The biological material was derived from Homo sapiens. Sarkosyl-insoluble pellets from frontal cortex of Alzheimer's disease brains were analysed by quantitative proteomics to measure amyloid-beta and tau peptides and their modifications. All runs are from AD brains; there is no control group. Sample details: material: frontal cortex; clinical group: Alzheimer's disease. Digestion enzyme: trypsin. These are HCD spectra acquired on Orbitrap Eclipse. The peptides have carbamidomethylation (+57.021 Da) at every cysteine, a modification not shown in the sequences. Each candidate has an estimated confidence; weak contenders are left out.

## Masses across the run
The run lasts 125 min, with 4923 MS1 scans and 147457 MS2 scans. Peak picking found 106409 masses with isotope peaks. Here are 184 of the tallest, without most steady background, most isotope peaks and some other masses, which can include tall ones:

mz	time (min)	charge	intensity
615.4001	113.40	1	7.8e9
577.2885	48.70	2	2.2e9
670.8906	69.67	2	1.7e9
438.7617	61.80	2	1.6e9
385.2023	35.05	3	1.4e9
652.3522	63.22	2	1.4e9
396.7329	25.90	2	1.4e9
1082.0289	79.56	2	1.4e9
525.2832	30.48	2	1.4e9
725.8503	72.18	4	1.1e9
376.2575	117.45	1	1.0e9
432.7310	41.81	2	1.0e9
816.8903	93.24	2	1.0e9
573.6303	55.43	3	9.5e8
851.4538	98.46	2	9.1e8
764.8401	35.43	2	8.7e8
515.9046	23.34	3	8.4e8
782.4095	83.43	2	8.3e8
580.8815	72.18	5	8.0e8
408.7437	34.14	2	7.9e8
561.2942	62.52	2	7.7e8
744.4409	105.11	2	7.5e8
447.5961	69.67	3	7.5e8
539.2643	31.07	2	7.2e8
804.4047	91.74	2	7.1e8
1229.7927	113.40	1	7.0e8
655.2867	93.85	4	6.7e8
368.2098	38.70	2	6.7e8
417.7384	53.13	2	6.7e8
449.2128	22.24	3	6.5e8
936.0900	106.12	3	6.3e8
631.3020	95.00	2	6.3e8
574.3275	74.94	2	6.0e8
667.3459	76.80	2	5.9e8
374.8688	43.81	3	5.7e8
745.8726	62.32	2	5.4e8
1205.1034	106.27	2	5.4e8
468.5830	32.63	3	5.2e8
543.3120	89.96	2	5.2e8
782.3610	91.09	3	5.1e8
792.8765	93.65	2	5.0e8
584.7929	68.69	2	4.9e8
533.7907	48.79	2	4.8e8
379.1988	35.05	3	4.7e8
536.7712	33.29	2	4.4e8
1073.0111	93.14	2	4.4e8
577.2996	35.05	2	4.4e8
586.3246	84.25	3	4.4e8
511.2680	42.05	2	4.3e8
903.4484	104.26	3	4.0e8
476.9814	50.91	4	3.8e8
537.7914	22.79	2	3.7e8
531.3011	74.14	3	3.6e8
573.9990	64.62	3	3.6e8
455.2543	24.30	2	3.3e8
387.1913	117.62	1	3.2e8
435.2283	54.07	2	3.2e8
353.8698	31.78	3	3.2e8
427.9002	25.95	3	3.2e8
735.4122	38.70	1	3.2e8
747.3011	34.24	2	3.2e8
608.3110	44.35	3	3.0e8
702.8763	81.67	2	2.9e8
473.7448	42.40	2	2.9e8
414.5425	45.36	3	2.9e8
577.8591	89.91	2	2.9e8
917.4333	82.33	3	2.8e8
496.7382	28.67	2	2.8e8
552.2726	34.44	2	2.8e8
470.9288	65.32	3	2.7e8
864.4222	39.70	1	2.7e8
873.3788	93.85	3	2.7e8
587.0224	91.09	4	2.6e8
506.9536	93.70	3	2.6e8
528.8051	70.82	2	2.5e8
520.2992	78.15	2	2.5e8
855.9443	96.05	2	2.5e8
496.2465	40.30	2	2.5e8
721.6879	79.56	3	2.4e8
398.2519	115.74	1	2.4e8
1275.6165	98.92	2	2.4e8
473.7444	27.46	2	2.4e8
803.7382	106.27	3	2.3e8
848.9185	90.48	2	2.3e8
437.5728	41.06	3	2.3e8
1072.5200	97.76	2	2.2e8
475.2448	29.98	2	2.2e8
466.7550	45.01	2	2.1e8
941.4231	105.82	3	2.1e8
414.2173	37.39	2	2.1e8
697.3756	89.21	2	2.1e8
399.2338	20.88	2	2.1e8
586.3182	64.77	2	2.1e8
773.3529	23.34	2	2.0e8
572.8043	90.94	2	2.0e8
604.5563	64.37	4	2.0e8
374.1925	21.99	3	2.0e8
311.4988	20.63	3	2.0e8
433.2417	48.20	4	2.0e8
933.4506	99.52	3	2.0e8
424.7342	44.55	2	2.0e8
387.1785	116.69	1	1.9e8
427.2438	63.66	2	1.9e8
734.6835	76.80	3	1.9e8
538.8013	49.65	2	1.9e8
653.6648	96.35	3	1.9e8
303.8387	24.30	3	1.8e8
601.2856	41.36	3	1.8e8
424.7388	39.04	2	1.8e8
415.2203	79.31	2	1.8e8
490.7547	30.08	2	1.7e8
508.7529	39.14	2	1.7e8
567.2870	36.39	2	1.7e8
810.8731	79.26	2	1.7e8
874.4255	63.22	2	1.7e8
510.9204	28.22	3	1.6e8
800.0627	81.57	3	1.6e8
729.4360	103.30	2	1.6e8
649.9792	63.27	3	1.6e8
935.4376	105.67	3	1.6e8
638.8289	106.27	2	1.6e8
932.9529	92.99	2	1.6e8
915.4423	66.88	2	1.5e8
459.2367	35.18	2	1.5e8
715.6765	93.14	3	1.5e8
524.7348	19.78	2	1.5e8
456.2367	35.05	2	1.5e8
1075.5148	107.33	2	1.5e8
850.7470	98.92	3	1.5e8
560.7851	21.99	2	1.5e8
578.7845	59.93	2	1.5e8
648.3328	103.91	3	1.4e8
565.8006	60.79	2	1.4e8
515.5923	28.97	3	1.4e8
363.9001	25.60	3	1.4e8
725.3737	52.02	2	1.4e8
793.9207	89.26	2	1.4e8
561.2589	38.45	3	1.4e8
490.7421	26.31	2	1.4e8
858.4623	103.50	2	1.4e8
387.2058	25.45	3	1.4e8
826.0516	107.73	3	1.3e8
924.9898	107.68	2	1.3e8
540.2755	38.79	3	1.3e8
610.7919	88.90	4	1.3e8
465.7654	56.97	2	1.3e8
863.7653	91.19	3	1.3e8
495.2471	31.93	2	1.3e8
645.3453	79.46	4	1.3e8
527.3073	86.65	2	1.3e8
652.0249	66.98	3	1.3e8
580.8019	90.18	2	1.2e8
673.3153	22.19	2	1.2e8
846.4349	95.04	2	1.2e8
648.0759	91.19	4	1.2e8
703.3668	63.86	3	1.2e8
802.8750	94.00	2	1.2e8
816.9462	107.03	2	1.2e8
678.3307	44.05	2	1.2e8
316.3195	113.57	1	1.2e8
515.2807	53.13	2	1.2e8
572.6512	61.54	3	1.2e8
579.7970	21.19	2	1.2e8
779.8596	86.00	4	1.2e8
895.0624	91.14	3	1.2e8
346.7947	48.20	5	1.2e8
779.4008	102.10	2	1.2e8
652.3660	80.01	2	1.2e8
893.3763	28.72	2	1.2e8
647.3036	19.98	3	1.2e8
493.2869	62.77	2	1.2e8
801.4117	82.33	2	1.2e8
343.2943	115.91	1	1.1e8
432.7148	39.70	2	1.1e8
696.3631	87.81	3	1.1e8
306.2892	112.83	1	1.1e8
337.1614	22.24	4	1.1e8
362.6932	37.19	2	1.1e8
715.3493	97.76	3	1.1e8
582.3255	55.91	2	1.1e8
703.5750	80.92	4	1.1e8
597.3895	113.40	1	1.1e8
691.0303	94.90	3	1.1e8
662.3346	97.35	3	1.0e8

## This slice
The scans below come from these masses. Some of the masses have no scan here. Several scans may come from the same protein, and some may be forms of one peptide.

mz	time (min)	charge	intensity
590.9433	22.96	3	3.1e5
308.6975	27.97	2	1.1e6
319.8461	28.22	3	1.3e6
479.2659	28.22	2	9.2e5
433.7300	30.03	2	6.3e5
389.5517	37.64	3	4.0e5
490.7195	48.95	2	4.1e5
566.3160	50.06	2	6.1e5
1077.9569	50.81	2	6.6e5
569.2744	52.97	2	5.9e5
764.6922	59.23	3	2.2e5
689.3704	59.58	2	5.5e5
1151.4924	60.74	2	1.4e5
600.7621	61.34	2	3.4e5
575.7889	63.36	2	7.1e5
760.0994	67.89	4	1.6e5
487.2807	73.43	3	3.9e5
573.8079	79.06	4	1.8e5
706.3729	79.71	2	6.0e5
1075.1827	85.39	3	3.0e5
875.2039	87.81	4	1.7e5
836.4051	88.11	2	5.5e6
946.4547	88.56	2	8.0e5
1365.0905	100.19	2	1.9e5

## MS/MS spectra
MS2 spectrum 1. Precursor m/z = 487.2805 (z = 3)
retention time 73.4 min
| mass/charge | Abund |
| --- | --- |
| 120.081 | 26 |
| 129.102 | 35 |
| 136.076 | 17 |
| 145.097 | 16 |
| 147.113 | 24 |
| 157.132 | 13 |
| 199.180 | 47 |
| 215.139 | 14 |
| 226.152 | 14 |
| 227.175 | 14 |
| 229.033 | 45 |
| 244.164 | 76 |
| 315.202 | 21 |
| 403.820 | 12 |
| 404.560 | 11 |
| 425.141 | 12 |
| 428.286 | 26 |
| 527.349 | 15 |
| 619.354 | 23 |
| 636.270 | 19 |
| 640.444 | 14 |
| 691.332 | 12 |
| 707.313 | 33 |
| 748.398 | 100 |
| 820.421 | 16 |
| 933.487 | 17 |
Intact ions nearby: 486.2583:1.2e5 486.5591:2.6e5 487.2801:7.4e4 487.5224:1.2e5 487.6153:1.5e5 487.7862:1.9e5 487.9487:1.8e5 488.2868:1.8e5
Matched peaks:
y1 147.11
y2 244.16
y3 315.20
y4 428.29
y5 527.35
y6 640.44
b5 636.27
b6 707.31
b8 933.49
y1-H2O 129.10
y2-H2O 226.15
a2 145.10
internal IL-CO 199.18
internal IL 227.18
Y immonium 136.08
Interpretation: TAYHYAILVLAPK - confident

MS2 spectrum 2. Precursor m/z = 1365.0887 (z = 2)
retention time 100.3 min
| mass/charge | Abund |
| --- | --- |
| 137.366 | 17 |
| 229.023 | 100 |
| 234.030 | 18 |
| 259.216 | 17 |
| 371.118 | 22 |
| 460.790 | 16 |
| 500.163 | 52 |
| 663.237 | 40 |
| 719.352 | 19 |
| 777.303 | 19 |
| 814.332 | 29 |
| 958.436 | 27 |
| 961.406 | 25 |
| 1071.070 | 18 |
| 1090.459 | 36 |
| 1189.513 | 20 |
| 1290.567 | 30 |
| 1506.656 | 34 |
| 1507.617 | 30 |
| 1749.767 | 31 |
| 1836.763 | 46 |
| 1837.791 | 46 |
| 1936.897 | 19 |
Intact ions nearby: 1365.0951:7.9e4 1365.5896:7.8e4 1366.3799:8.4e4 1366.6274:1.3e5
Matched peaks:
y7 814.33
y8 961.41
y9 1090.46
y10 1189.51
y11 1290.57
y13 1506.66
y15 1749.77
y16 1836.76
b4-NH3 371.12
b5-NH3 500.16
b6-NH3 663.24
Interpretation: QSDGEYLVSGWSETVEFCTGDYAK with an M+1 precursor - leaning; Q(deam)SDGEYLVSGWSETVEFCTGDYAK - doubtful

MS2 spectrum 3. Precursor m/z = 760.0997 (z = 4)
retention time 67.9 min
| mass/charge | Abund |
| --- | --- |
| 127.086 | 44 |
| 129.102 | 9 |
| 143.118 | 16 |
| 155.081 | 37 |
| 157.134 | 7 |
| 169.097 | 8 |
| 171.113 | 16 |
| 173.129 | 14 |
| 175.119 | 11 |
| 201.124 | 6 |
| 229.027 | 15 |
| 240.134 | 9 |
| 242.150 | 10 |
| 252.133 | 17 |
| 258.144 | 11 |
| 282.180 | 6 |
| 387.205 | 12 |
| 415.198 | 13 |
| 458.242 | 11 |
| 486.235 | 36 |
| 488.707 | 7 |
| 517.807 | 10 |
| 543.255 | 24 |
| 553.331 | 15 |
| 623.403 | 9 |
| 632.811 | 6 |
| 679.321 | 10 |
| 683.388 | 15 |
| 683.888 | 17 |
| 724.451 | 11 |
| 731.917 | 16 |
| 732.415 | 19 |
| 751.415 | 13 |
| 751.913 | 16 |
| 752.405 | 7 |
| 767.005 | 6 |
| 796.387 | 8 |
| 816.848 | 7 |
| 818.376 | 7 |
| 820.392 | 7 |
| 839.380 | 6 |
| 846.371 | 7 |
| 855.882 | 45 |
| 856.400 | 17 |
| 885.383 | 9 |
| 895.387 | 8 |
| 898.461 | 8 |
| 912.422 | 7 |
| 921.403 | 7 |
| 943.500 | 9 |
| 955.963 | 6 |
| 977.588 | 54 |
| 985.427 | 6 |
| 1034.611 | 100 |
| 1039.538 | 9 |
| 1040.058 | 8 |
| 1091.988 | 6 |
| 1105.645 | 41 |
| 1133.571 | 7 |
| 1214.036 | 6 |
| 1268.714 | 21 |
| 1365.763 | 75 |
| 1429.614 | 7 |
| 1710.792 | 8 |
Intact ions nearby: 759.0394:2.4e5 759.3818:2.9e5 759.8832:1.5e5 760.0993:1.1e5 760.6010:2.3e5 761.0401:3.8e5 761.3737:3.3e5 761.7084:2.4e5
Matched peaks:
y1 175.12
y6 679.32
y8^2+ 488.71
y14^2+ 816.85
y15^2+ 885.38
y17^2+ 985.43
b3 242.15
b8 856.40
b8-NH3 839.38
a2 157.13
Interpretation: IAGLEQEDLVEAHGTFYTSHCVSASCR - fairly confident

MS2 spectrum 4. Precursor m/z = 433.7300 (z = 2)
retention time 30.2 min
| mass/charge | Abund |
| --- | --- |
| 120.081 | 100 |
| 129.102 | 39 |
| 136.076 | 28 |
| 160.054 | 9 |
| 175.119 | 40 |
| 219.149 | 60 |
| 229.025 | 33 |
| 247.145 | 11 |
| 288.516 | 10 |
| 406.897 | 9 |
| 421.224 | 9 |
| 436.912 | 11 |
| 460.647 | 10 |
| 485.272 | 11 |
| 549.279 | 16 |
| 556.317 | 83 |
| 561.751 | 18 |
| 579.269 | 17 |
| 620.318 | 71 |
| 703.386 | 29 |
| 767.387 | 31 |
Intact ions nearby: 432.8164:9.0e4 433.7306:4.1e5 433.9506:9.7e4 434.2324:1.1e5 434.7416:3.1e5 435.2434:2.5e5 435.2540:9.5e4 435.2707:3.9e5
Matched peaks:
y1 175.12
y5 620.32
y6 767.39
b2 247.15
y5-CH4SO 556.32
y6-CH4SO 703.39
a2 219.15
F immonium 120.08
Interpretation: VFQGM(ox)LR - confident

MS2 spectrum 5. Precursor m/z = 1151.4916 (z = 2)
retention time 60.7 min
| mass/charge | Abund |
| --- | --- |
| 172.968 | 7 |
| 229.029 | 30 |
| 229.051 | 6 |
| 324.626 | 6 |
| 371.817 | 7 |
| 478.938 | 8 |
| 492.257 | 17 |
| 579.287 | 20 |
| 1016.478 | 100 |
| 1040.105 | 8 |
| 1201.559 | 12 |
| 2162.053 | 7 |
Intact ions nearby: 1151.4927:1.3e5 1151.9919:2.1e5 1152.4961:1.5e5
Matched peaks:
y4 492.26
y5 579.29
y9 1016.48
y11 1201.56
Interpretation: FSCNTEFNTGQPPQDSPYGR - tentative

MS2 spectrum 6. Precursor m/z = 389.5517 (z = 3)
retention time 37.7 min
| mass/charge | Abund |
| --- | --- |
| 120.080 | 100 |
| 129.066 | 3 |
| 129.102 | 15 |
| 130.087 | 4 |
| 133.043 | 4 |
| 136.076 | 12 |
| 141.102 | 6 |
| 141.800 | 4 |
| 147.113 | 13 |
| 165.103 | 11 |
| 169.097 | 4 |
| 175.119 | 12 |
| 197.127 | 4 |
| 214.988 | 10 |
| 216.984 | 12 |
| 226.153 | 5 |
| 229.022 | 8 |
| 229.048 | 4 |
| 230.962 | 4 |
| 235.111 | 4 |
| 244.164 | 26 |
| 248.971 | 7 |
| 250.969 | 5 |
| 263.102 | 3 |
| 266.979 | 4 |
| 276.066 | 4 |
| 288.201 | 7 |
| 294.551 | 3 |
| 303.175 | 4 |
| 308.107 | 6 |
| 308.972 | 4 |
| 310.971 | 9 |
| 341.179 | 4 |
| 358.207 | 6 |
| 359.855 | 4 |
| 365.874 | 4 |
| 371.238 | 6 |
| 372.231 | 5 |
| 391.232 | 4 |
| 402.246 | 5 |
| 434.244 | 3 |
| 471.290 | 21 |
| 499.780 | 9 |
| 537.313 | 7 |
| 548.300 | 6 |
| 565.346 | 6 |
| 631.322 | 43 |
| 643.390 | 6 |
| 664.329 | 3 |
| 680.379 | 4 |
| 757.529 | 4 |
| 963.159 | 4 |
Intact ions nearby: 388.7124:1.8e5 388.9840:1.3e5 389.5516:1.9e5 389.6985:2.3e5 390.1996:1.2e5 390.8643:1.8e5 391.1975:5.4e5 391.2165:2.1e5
Matched peaks:
y1 175.12
y2 303.18
y3 402.25
y5 643.39
y8^2+ 499.78
y9^3+ 365.87
b2 169.10
a2 141.10
F immonium 120.08
Interpretation: APAFHQLVQR - confident

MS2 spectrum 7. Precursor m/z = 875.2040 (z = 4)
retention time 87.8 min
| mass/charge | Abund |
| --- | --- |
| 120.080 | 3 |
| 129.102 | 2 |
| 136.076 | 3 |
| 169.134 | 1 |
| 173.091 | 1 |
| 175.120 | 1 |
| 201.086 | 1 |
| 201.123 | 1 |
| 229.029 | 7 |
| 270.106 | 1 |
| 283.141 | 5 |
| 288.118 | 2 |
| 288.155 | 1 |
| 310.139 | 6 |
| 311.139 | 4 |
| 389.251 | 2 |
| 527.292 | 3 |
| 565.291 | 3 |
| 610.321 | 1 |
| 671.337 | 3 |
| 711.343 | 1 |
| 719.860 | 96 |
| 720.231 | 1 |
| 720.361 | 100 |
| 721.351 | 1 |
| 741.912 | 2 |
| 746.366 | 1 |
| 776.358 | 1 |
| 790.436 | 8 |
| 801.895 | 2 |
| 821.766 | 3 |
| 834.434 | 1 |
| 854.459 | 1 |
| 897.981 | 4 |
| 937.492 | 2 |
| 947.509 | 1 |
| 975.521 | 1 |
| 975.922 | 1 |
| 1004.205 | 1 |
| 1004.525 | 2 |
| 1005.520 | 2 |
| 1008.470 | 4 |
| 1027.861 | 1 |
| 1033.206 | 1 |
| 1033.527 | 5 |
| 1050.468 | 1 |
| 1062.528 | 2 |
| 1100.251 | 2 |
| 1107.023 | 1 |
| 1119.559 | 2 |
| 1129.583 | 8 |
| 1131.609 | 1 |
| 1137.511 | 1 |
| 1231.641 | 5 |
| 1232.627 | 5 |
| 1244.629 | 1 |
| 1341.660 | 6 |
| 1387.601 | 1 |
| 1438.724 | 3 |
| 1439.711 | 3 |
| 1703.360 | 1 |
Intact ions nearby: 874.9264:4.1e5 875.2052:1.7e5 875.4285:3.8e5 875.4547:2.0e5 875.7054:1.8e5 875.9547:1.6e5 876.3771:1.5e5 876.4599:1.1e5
Matched peaks:
y1 175.12
y13^2+ 741.91
y14^2+ 790.44
y14^3+ 527.29
y15^2+ 854.46
y16^2+ 897.98
y17^2+ 947.51
y19^2+ 1062.53
y22^2+ 1231.64
y25^3+ 937.49
y27^3+ 1004.21
y28^3+ 1033.21
b2 201.09
b3 288.12
b3-H2O 270.11
b12-NH3 1244.63
b26-H2O^2+ 1341.66
a2 173.09
Y immonium 136.08
Interpretation: AESISSLYGKPQLDDVSQPPGSLSSRPLWNLR - fairly confident

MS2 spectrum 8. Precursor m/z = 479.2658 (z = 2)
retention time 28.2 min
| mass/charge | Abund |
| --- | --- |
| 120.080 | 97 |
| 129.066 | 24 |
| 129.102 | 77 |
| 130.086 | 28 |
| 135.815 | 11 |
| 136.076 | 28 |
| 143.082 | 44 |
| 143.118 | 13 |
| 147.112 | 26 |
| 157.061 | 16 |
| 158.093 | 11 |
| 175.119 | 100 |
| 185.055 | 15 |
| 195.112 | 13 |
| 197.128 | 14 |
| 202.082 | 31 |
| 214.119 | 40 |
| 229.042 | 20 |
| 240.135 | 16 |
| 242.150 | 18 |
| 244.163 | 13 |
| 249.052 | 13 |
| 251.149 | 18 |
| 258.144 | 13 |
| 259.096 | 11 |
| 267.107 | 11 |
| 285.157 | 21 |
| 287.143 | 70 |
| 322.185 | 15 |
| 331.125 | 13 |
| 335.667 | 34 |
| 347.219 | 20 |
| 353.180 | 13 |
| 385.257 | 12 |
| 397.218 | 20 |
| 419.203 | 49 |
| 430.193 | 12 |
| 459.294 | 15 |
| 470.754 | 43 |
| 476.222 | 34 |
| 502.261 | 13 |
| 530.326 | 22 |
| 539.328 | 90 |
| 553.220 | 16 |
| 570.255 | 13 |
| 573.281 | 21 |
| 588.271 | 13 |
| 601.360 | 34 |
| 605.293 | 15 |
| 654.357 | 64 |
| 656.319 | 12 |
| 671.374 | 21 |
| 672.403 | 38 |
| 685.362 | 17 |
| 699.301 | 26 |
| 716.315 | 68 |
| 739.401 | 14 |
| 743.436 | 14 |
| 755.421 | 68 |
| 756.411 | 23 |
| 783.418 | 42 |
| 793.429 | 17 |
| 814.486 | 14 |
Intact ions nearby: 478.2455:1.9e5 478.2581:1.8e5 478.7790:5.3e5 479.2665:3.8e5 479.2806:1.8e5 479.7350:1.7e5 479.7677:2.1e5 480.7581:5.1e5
Matched peaks:
y1 175.12
y3 385.26
y5 539.33
y6 654.36
b3 419.20
b4 476.22
b5 573.28
b5^2+ 287.14
b6^2+ 335.67
b7 783.42
y1-NH3 158.09
y7-NH3 793.43
y7-NH3^2+ 397.22
a7 755.42
precursor-NH3^2+ 470.75
F immonium 120.08
Interpretation: FRDGPPLR - confident
Further peaks fit a co-eluting peptide: AAAAAAALQAK (2+, m/z 478.78): b2 143.08, y1 147.11, b3 214.12, b4 285.16, y4 459.29, y5 530.33, y7 672.40, y8 743.44

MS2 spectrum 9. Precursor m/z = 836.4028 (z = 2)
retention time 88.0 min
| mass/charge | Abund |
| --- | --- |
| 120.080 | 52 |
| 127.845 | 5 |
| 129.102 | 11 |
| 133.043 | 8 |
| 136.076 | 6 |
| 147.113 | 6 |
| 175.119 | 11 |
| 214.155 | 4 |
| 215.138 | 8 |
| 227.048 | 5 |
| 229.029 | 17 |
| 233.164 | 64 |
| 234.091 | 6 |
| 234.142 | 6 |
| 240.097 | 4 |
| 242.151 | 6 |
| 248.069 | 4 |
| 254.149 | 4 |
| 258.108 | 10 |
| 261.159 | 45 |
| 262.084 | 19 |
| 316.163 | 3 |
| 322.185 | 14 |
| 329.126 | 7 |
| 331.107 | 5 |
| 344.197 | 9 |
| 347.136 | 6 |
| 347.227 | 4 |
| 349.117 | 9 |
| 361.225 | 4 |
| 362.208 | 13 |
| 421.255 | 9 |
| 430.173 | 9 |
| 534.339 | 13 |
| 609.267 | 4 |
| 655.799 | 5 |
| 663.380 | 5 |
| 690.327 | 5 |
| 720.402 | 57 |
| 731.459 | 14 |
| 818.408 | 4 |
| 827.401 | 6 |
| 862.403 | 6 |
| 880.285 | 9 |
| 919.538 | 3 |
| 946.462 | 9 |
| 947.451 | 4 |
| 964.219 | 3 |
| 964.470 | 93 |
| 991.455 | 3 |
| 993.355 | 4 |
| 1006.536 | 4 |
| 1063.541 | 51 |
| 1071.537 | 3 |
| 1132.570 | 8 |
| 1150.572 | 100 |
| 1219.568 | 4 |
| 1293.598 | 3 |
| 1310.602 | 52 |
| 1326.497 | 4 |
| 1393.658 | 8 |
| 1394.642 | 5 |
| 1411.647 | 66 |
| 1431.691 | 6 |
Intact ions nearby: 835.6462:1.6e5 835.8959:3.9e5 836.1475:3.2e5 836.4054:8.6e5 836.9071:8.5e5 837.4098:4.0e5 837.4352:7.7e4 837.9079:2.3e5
Matched peaks:
y1 175.12
y2 322.19
y3 421.26
y4 534.34
y5 663.38
y6 720.40
y8 964.47
y9 1063.54
y10 1150.57
y11 1310.60
y11^2+ 655.80
y12 1411.65
b2 261.16
b3 362.21
b5 609.27
y7-NH3 818.41
y8-H2O 946.46
y8-NH3 947.45
y10-H2O 1132.57
b3-H2O 344.20
b6-H2O 690.33
a2 233.16
precursor-H2O^2+ 827.40
internal LT 215.14
internal TC-CO 234.09
internal CS 248.07
internal TC 262.08
internal CSV-H2O 329.13
internal TCS-H2O 331.11
internal CSV 347.14
internal TCS 349.12
F immonium 120.08
C(cam) immonium 133.04
Interpretation: FLTCSVEDGELVFR - confident

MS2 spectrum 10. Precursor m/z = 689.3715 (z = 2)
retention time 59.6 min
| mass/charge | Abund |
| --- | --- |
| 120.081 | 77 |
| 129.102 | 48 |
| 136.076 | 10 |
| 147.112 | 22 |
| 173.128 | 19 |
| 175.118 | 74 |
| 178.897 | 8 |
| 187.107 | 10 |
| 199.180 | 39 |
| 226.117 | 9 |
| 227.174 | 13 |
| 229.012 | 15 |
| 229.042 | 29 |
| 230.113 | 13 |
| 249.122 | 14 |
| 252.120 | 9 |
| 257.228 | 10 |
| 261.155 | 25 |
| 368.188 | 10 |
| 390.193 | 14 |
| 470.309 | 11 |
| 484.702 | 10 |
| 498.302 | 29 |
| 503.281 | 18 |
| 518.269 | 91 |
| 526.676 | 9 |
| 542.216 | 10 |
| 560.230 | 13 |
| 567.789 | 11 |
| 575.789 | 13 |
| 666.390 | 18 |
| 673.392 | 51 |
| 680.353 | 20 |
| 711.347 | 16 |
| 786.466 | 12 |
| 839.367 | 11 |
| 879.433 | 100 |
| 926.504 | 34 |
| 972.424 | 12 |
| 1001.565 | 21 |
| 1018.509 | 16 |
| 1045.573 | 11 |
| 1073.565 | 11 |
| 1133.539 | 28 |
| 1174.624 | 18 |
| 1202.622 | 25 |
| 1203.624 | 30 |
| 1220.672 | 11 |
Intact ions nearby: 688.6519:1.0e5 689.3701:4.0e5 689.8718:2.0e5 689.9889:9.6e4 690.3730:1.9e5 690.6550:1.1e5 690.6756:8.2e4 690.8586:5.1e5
Matched peaks:
y1 147.11
y2 261.16
y3 390.19
y4 503.28
y6 673.39
y7 786.47
y9 1001.57
b2 249.12
y1-H2O 129.10
F immonium 120.08
Interpretation: FTQTNIGIIENK - confident

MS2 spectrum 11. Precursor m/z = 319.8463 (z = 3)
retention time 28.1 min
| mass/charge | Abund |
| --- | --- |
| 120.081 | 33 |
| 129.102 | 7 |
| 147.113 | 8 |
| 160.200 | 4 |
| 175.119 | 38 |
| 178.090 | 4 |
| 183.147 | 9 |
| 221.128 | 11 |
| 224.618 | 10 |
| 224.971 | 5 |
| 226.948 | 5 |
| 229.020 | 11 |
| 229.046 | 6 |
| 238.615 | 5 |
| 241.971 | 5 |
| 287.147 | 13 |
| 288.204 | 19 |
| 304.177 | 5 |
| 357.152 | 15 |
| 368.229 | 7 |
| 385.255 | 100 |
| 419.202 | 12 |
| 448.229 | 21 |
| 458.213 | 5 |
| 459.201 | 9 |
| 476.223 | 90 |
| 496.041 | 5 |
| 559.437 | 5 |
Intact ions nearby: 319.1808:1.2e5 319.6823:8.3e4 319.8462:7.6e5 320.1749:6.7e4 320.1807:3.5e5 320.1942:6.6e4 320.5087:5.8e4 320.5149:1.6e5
Same neutral mass as scan 8, at another charge and at about the same time. Shared peaks include scan 8's b3, b4, y1 and y3.
Matched peaks:
y1 175.12
y2 288.20
y3 385.26
b2 304.18
b3 419.20
b4 476.22
b4^2+ 238.62
y3-NH3 368.23
b4-H2O 458.21
b4-NH3 459.20
a4 448.23
F immonium 120.08
Interpretation: FRDGPPLR - confident

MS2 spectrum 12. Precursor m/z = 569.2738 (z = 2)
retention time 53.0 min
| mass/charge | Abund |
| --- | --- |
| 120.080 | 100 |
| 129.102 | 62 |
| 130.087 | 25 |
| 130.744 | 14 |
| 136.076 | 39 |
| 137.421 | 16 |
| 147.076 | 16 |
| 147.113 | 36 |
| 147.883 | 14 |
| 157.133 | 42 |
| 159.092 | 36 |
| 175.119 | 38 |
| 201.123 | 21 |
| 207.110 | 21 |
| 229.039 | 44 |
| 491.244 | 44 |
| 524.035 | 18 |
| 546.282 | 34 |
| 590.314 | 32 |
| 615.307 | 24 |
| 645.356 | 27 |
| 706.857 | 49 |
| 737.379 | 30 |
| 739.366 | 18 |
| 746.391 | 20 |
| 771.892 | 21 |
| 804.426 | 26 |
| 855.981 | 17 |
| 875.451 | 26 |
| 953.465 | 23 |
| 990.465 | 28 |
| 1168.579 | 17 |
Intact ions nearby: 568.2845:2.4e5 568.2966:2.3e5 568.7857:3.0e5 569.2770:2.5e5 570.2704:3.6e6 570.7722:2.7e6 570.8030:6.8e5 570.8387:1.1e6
Matched peaks:
y1 175.12
y4 546.28
y5 645.36
y6 746.39
y7 875.45
y8 990.47
F immonium 120.08
Interpretation: FDETVIEER - confident

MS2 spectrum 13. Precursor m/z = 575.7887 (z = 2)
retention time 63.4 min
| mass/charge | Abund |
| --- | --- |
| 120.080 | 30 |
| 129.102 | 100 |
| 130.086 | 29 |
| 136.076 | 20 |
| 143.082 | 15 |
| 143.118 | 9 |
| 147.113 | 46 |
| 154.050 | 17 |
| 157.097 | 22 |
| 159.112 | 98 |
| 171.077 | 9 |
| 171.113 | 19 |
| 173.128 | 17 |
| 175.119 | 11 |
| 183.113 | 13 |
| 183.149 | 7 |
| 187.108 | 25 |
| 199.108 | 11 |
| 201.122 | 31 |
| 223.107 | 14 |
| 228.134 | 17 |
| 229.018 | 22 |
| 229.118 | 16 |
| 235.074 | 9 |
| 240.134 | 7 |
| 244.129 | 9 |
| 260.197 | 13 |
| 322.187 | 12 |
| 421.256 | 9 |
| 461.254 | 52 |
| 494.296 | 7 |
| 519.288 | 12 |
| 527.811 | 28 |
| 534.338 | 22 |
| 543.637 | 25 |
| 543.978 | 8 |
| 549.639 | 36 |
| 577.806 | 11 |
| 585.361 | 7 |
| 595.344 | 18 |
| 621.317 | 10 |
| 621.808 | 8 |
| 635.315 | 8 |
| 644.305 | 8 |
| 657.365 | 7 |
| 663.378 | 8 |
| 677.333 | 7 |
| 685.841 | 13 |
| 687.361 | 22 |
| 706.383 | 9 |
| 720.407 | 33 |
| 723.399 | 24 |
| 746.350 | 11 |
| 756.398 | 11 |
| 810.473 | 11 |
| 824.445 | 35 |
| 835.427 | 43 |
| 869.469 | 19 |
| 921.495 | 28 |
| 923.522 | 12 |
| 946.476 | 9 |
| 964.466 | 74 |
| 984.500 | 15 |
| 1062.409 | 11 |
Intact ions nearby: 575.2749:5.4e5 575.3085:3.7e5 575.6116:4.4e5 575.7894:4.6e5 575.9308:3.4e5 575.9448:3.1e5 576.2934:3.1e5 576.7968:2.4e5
Relative to scan 9, this peptide measures about 521.23 Da lighter. Recurring here: that scan's y1, y2, y3, y4, y5, y6 and y8.
Matched peaks:
y1 175.12
y2 322.19
y3 421.26
y4 534.34
y5 663.38
y6 720.41
y7 835.43
y8 964.47
b2 187.11
y8-H2O 946.48
a2 159.11
F immonium 120.08
Interpretation: SVEDGELVFR - confident

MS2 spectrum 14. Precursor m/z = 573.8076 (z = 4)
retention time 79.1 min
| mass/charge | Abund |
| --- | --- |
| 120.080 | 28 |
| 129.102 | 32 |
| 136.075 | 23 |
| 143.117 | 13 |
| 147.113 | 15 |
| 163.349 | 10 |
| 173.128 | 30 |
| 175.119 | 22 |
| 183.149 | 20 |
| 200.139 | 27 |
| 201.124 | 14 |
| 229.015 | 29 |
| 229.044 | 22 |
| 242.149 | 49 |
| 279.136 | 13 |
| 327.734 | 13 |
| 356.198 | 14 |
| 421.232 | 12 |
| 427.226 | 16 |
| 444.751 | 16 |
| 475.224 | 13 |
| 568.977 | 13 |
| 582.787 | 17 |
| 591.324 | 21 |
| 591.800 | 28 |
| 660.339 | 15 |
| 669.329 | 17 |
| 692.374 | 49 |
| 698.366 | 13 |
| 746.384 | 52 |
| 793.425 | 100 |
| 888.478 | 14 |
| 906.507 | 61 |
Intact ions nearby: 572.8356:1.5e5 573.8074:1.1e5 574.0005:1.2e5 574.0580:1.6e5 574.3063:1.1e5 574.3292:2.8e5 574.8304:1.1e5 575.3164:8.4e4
Matched peaks: nothing assigned
Interpretation: unknown
A peptide near this m/z would explain some peaks: GAILTTMLATR (2+, m/z 574.33): y1 175.12, b3 242.15, y5 591.32, y6 692.37, y7 793.43, y8 906.51

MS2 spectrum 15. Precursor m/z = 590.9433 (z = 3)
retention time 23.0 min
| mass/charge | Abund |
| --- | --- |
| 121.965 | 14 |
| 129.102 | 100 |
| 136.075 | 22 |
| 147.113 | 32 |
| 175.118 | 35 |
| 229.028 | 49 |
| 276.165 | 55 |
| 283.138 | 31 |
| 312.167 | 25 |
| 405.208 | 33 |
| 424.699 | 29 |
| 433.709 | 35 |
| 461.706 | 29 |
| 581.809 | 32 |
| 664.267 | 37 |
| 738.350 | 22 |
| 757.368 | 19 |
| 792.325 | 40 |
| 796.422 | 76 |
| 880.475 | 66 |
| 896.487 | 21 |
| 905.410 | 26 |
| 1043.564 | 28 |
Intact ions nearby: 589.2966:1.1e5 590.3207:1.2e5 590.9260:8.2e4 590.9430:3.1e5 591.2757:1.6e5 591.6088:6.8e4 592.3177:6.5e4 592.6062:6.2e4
Matched peaks:
y1 175.12
y5 664.27
y6 792.33
y7 905.41
b6 738.35
b7^2+ 433.71
b7-H2O^2+ 424.70
Interpretation: LREDHSQLQAECER - fairly confident

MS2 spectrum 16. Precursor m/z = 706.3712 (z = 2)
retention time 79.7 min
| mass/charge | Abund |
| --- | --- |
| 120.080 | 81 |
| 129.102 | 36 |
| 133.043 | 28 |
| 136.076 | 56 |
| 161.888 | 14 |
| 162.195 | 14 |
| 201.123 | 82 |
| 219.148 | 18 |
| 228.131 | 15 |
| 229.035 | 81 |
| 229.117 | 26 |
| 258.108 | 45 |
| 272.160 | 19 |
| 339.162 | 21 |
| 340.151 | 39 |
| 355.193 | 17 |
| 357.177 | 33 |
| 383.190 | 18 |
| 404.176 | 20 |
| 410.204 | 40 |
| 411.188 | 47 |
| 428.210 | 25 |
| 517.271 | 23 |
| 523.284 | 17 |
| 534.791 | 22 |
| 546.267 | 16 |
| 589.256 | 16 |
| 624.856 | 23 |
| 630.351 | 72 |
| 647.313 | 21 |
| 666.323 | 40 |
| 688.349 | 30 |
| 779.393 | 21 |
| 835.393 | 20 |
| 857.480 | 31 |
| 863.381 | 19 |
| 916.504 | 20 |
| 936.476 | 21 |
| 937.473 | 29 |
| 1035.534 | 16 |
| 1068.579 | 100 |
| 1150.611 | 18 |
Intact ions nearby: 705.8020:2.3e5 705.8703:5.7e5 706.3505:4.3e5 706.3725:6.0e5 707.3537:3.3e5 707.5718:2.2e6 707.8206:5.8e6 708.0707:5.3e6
Matched peaks:
y4 517.27
y5 630.35
y7 857.48
y9 1068.58
y9^2+ 534.79
b2 229.12
a2 201.12
Interpretation: DLNPNNILLNDR with an M+1 precursor - fairly confident

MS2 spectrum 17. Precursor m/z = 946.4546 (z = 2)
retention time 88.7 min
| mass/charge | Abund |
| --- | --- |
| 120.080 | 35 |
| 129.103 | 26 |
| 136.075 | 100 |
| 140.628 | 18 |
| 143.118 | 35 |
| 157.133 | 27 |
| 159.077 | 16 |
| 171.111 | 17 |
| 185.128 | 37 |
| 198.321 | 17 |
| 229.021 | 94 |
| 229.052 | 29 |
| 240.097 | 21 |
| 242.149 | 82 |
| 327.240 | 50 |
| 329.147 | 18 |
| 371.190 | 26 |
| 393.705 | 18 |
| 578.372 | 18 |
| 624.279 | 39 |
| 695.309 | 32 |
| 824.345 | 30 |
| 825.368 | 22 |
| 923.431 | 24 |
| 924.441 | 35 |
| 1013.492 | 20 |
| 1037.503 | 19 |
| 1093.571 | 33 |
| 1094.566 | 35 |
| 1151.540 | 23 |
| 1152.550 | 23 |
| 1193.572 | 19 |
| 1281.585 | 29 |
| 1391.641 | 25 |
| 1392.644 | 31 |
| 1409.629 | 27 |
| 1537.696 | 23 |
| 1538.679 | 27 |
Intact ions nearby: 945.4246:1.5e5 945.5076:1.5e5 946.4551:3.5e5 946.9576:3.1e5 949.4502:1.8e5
Matched peaks:
y2 329.15
y5 624.28
y6 695.31
y7 824.35
y8 923.43
y10 1151.54
y13 1537.70
b2 185.13
b3 242.15
a2 157.13
internal LEQ 371.19
F immonium 120.08
Y immonium 136.08
y10 iso1 1152.55
Interpretation: IAGLEQEDLVEAHGTFY - confident

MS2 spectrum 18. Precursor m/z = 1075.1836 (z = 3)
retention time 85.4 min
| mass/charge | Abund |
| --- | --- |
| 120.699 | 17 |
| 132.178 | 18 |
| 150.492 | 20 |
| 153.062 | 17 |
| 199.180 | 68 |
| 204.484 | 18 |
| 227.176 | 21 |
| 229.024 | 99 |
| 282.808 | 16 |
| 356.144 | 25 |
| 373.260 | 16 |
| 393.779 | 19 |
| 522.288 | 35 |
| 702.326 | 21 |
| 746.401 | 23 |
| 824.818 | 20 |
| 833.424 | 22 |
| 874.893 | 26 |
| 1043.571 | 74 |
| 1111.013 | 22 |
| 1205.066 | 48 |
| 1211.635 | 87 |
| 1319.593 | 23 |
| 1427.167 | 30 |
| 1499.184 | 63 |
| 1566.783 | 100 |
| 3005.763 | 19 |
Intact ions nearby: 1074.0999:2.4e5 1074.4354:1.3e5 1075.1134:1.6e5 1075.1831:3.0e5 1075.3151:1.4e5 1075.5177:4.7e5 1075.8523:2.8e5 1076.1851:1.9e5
Matched peaks:
y6 746.40
y7 833.42
y9 1043.57
y9^2+ 522.29
y11 1211.64
y14 1566.78
y22^2+ 1205.07
y26^2+ 1427.17
y28^2+ 1499.18
b2 227.18
b7 702.33
a2 199.18
internal PEE 356.14
Interpretation: LLGSSEDLSSDSESHLPEEPAPLSPQQAFR - fairly confident

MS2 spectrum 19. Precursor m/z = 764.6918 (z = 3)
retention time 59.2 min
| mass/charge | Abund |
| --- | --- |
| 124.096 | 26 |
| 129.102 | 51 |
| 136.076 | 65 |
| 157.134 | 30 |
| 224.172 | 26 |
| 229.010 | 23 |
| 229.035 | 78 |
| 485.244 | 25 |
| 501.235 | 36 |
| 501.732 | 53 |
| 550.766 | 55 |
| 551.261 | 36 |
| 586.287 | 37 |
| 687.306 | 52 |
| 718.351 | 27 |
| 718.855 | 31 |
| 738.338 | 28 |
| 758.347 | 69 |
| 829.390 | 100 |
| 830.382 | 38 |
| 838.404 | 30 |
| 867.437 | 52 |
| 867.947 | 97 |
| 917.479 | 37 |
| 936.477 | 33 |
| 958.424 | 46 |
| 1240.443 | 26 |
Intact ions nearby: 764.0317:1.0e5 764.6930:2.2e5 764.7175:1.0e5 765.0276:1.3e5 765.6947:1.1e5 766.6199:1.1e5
Matched peaks:
y3 485.24
y5 687.31
y6 758.35
y7 829.39
y8 958.42
b10^2+ 586.29
b15-NH3^2+ 838.40
a2 157.13
Y immonium 136.08
Interpretation: LALKKEEEDDYEAASDFYR - fairly confident

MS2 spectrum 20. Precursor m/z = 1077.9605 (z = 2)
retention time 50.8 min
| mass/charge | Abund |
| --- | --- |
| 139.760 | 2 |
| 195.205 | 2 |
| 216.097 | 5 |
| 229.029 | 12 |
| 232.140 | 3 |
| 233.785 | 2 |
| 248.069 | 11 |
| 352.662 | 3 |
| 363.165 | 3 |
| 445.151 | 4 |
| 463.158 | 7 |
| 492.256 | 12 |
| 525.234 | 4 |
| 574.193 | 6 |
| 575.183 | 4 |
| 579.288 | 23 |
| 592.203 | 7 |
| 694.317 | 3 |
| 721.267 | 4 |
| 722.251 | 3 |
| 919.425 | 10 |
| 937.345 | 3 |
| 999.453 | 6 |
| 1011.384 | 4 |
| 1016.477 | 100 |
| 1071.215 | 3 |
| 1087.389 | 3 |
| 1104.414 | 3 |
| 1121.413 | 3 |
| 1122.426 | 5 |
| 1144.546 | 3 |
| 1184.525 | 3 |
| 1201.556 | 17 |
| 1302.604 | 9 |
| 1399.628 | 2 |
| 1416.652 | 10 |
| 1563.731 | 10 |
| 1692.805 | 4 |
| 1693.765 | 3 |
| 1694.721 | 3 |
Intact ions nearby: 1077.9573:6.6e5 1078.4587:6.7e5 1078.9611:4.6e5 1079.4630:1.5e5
Matched peaks:
y2 232.14
y4 492.26
y5 579.29
y6 694.32
y8 919.43
y9 1016.48
y10 1144.55
y11 1201.56
y12 1302.60
y13 1416.65
y14 1563.73
b2 248.07
b4 463.16
b5 592.20
b9 1011.38
y9-NH3 999.45
y11-NH3 1184.53
y13-NH3 1399.63
b4-H2O 445.15
b5-H2O 574.19
b5-NH3 575.18
b6-H2O 721.27
b6-NH3 722.25
b8-NH3 937.35
b10-NH3 1122.43
internal NT 216.10
internal FNT 363.17
Interpretation: SCNTEFNTGQPPQDSPYGR - confident

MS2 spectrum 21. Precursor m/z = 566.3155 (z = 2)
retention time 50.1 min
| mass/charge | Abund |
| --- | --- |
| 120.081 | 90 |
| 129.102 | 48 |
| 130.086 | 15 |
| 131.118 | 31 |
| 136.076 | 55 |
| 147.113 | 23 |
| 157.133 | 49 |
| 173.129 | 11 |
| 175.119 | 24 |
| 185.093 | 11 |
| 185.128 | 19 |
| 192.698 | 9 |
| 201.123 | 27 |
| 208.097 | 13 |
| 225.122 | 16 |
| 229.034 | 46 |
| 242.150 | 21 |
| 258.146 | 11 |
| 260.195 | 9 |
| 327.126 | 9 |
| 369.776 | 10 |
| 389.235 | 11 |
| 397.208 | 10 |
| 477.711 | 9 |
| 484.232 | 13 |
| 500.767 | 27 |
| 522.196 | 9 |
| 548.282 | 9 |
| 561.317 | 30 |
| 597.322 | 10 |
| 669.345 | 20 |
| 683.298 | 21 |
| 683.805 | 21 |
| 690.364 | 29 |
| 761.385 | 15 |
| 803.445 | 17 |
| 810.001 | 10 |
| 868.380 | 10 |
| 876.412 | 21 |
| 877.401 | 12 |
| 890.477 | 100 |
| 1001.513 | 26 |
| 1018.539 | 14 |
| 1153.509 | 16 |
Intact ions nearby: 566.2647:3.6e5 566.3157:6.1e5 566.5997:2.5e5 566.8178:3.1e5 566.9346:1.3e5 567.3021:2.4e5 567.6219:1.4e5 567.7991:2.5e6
Matched peaks:
y1 147.11
y3 389.24
y5 561.32
y6 690.36
y7 803.45
y8 890.48
y9 1018.54
b2 242.15
y1-H2O 129.10
y1-NH3 130.09
y2-H2O 258.15
y9-NH3 1001.51
y9-H2O^2+ 500.77
b2-NH3 225.12
Interpretation: IQSLEATIEK - confident

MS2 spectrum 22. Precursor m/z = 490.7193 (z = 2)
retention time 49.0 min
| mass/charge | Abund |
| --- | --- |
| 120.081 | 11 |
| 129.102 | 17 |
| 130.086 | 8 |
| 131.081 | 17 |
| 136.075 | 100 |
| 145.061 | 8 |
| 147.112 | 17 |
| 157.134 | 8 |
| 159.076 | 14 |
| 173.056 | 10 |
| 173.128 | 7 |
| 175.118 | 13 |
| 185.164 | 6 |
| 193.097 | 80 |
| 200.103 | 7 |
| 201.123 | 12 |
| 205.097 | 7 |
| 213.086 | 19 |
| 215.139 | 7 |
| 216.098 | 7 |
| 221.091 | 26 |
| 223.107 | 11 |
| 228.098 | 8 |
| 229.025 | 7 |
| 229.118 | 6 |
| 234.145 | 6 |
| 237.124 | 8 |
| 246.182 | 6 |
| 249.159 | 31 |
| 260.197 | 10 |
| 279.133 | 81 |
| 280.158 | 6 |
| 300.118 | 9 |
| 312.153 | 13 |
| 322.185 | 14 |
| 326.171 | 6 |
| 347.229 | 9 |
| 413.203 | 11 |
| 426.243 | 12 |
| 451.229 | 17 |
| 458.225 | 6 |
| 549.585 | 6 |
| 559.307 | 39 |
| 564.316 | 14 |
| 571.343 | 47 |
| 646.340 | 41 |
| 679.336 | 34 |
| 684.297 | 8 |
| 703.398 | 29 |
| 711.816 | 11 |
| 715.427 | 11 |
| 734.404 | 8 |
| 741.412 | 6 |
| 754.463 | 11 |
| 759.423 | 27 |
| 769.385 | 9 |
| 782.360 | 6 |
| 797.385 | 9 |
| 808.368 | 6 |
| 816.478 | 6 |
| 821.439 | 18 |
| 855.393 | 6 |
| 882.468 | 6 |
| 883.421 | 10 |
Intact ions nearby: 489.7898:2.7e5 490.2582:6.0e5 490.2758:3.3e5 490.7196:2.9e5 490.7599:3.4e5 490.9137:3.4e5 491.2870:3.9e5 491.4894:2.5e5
Matched peaks:
y1 175.12
y2 322.19
y3 451.23
y4 564.32
y5 679.34
y6 808.37
b2 173.06
a2 145.06
F immonium 120.08
Interpretation: DGEDIEFR - fairly confident
Further peaks fit a co-eluting peptide: GYLSPDLSK (2+, m/z 490.26): y1 147.11, b2 221.09, y2 234.15, y3 347.23, y5 559.31, y6 646.34, y7 759.42

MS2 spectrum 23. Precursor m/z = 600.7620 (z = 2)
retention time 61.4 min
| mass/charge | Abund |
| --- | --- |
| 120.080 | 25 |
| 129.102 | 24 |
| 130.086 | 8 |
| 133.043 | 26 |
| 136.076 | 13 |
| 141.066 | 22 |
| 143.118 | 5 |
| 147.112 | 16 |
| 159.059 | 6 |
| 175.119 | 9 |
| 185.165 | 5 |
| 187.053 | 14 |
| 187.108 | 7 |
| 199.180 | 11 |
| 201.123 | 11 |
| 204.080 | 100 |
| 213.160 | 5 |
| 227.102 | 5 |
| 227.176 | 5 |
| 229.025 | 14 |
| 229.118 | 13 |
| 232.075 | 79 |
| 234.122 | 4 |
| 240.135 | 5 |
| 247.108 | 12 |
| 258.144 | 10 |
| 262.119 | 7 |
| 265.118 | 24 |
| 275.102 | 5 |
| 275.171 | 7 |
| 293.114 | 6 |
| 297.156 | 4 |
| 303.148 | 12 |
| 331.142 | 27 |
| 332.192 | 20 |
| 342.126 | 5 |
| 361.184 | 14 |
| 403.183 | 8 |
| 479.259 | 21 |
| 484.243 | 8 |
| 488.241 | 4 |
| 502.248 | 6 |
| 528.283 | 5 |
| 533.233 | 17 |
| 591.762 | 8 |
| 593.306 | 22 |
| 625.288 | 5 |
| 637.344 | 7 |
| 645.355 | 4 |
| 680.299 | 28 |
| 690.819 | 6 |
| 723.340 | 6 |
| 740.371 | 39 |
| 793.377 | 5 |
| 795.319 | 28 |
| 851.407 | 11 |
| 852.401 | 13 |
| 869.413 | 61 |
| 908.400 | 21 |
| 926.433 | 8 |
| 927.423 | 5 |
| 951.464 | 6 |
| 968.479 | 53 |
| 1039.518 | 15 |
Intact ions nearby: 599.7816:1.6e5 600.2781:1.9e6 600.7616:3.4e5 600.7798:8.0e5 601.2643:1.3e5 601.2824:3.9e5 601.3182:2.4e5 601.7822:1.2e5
Matched peaks:
y1 175.12
y3 361.18
y5 533.23
y6 680.30
y7 795.32
y8 908.40
b2 293.11
b2-H2O 275.10
a2 265.12
precursor-H2O^2+ 591.76
F immonium 120.08
Y immonium 136.08
Interpretation: EYLDFGDGER - confident

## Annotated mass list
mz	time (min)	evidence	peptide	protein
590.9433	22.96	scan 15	LREDHSQLQAECER	MAD1L1
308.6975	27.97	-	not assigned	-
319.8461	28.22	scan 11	FRDGPPLR	EIF4H
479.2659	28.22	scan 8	FRDGPPLR	EIF4H
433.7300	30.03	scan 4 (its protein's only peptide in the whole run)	VFQGM(ox)LR	DNAH2 (rests on one peptide)
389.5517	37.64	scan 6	APAFHQLVQR	ZSWIM8
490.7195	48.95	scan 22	DGEDIEFR	SOBP
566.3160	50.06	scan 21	IQSLEATIEK	TBC1D1
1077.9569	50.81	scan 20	SCNTEFNTGQPPQDSPYGR	PHYHIP
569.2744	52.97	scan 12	FDETVIEER	RPS6KC1
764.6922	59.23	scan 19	LALKKEEEDDYEAASDFYR	RPS6KC1
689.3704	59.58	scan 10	FTQTNIGIIENK	RPS6KC1
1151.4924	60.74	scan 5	FSCNTEFNTGQPPQDSPYGR (uncertain)	PHYHIP, if the peptide is right
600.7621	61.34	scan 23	EYLDFGDGER	SOBP
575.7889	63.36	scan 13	SVEDGELVFR	PHYHIP
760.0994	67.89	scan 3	IAGLEQEDLVEAHGTFYTSHCVSASCR	SIRT2
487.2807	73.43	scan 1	TAYHYAILVLAPK	PHYHIP
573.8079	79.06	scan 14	not assigned	-
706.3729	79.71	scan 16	DLNPNNILLNDR with an M+1 precursor	RPS6KC1
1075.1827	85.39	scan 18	LLGSSEDLSSDSESHLPEEPAPLSPQQAFR	TBC1D1
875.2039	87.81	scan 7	AESISSLYGKPQLDDVSQPPGSLSSRPLWNLR	RPS6KC1
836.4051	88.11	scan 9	FLTCSVEDGELVFR	PHYHIP
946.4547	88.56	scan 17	IAGLEQEDLVEAHGTFY	SIRT2
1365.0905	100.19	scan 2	QSDGEYLVSGWSETVEFCTGDYAK with an M+1 precursor (uncertain)	PHYHIP

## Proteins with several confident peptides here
- Scans 1, 2, 9, 13 and 20: 5 peptides of Phytanoyl-CoA hydroxylase-interacting protein (PHYHIP, Q92561). These scans cover residues 94-117, 185-203, 230-242 and 264-277 of its 330 residues. Scan 5 may belong here too.
- Scans 3 and 17: 2 peptides of NAD-dependent protein deacetylase sirtuin-2 (SIRT2, Q8IXJ6). These scans cover residues 175-201 of its 389 residues.
- Scans 7, 10, 12, 16 and 19: 5 peptides of Ribosomal protein S6 kinase delta-1 (RPS6KC1, Q96S38). These scans cover residues 90-98, 249-267, 300-331, 713-724 and 929-940 of its 1066 residues.
- Scans 18 and 21: 2 peptides of TBC1 domain family member 1 (TBC1D1, Q86TI0). These scans cover residues 562-591 and 1108-1117 of its 1168 residues.
- Scans 22 and 23: 2 peptides of Sine oculis-binding protein homolog (SOBP, A7XYQ1). These scans cover residues 55-62 and 236-245 of its 873 residues.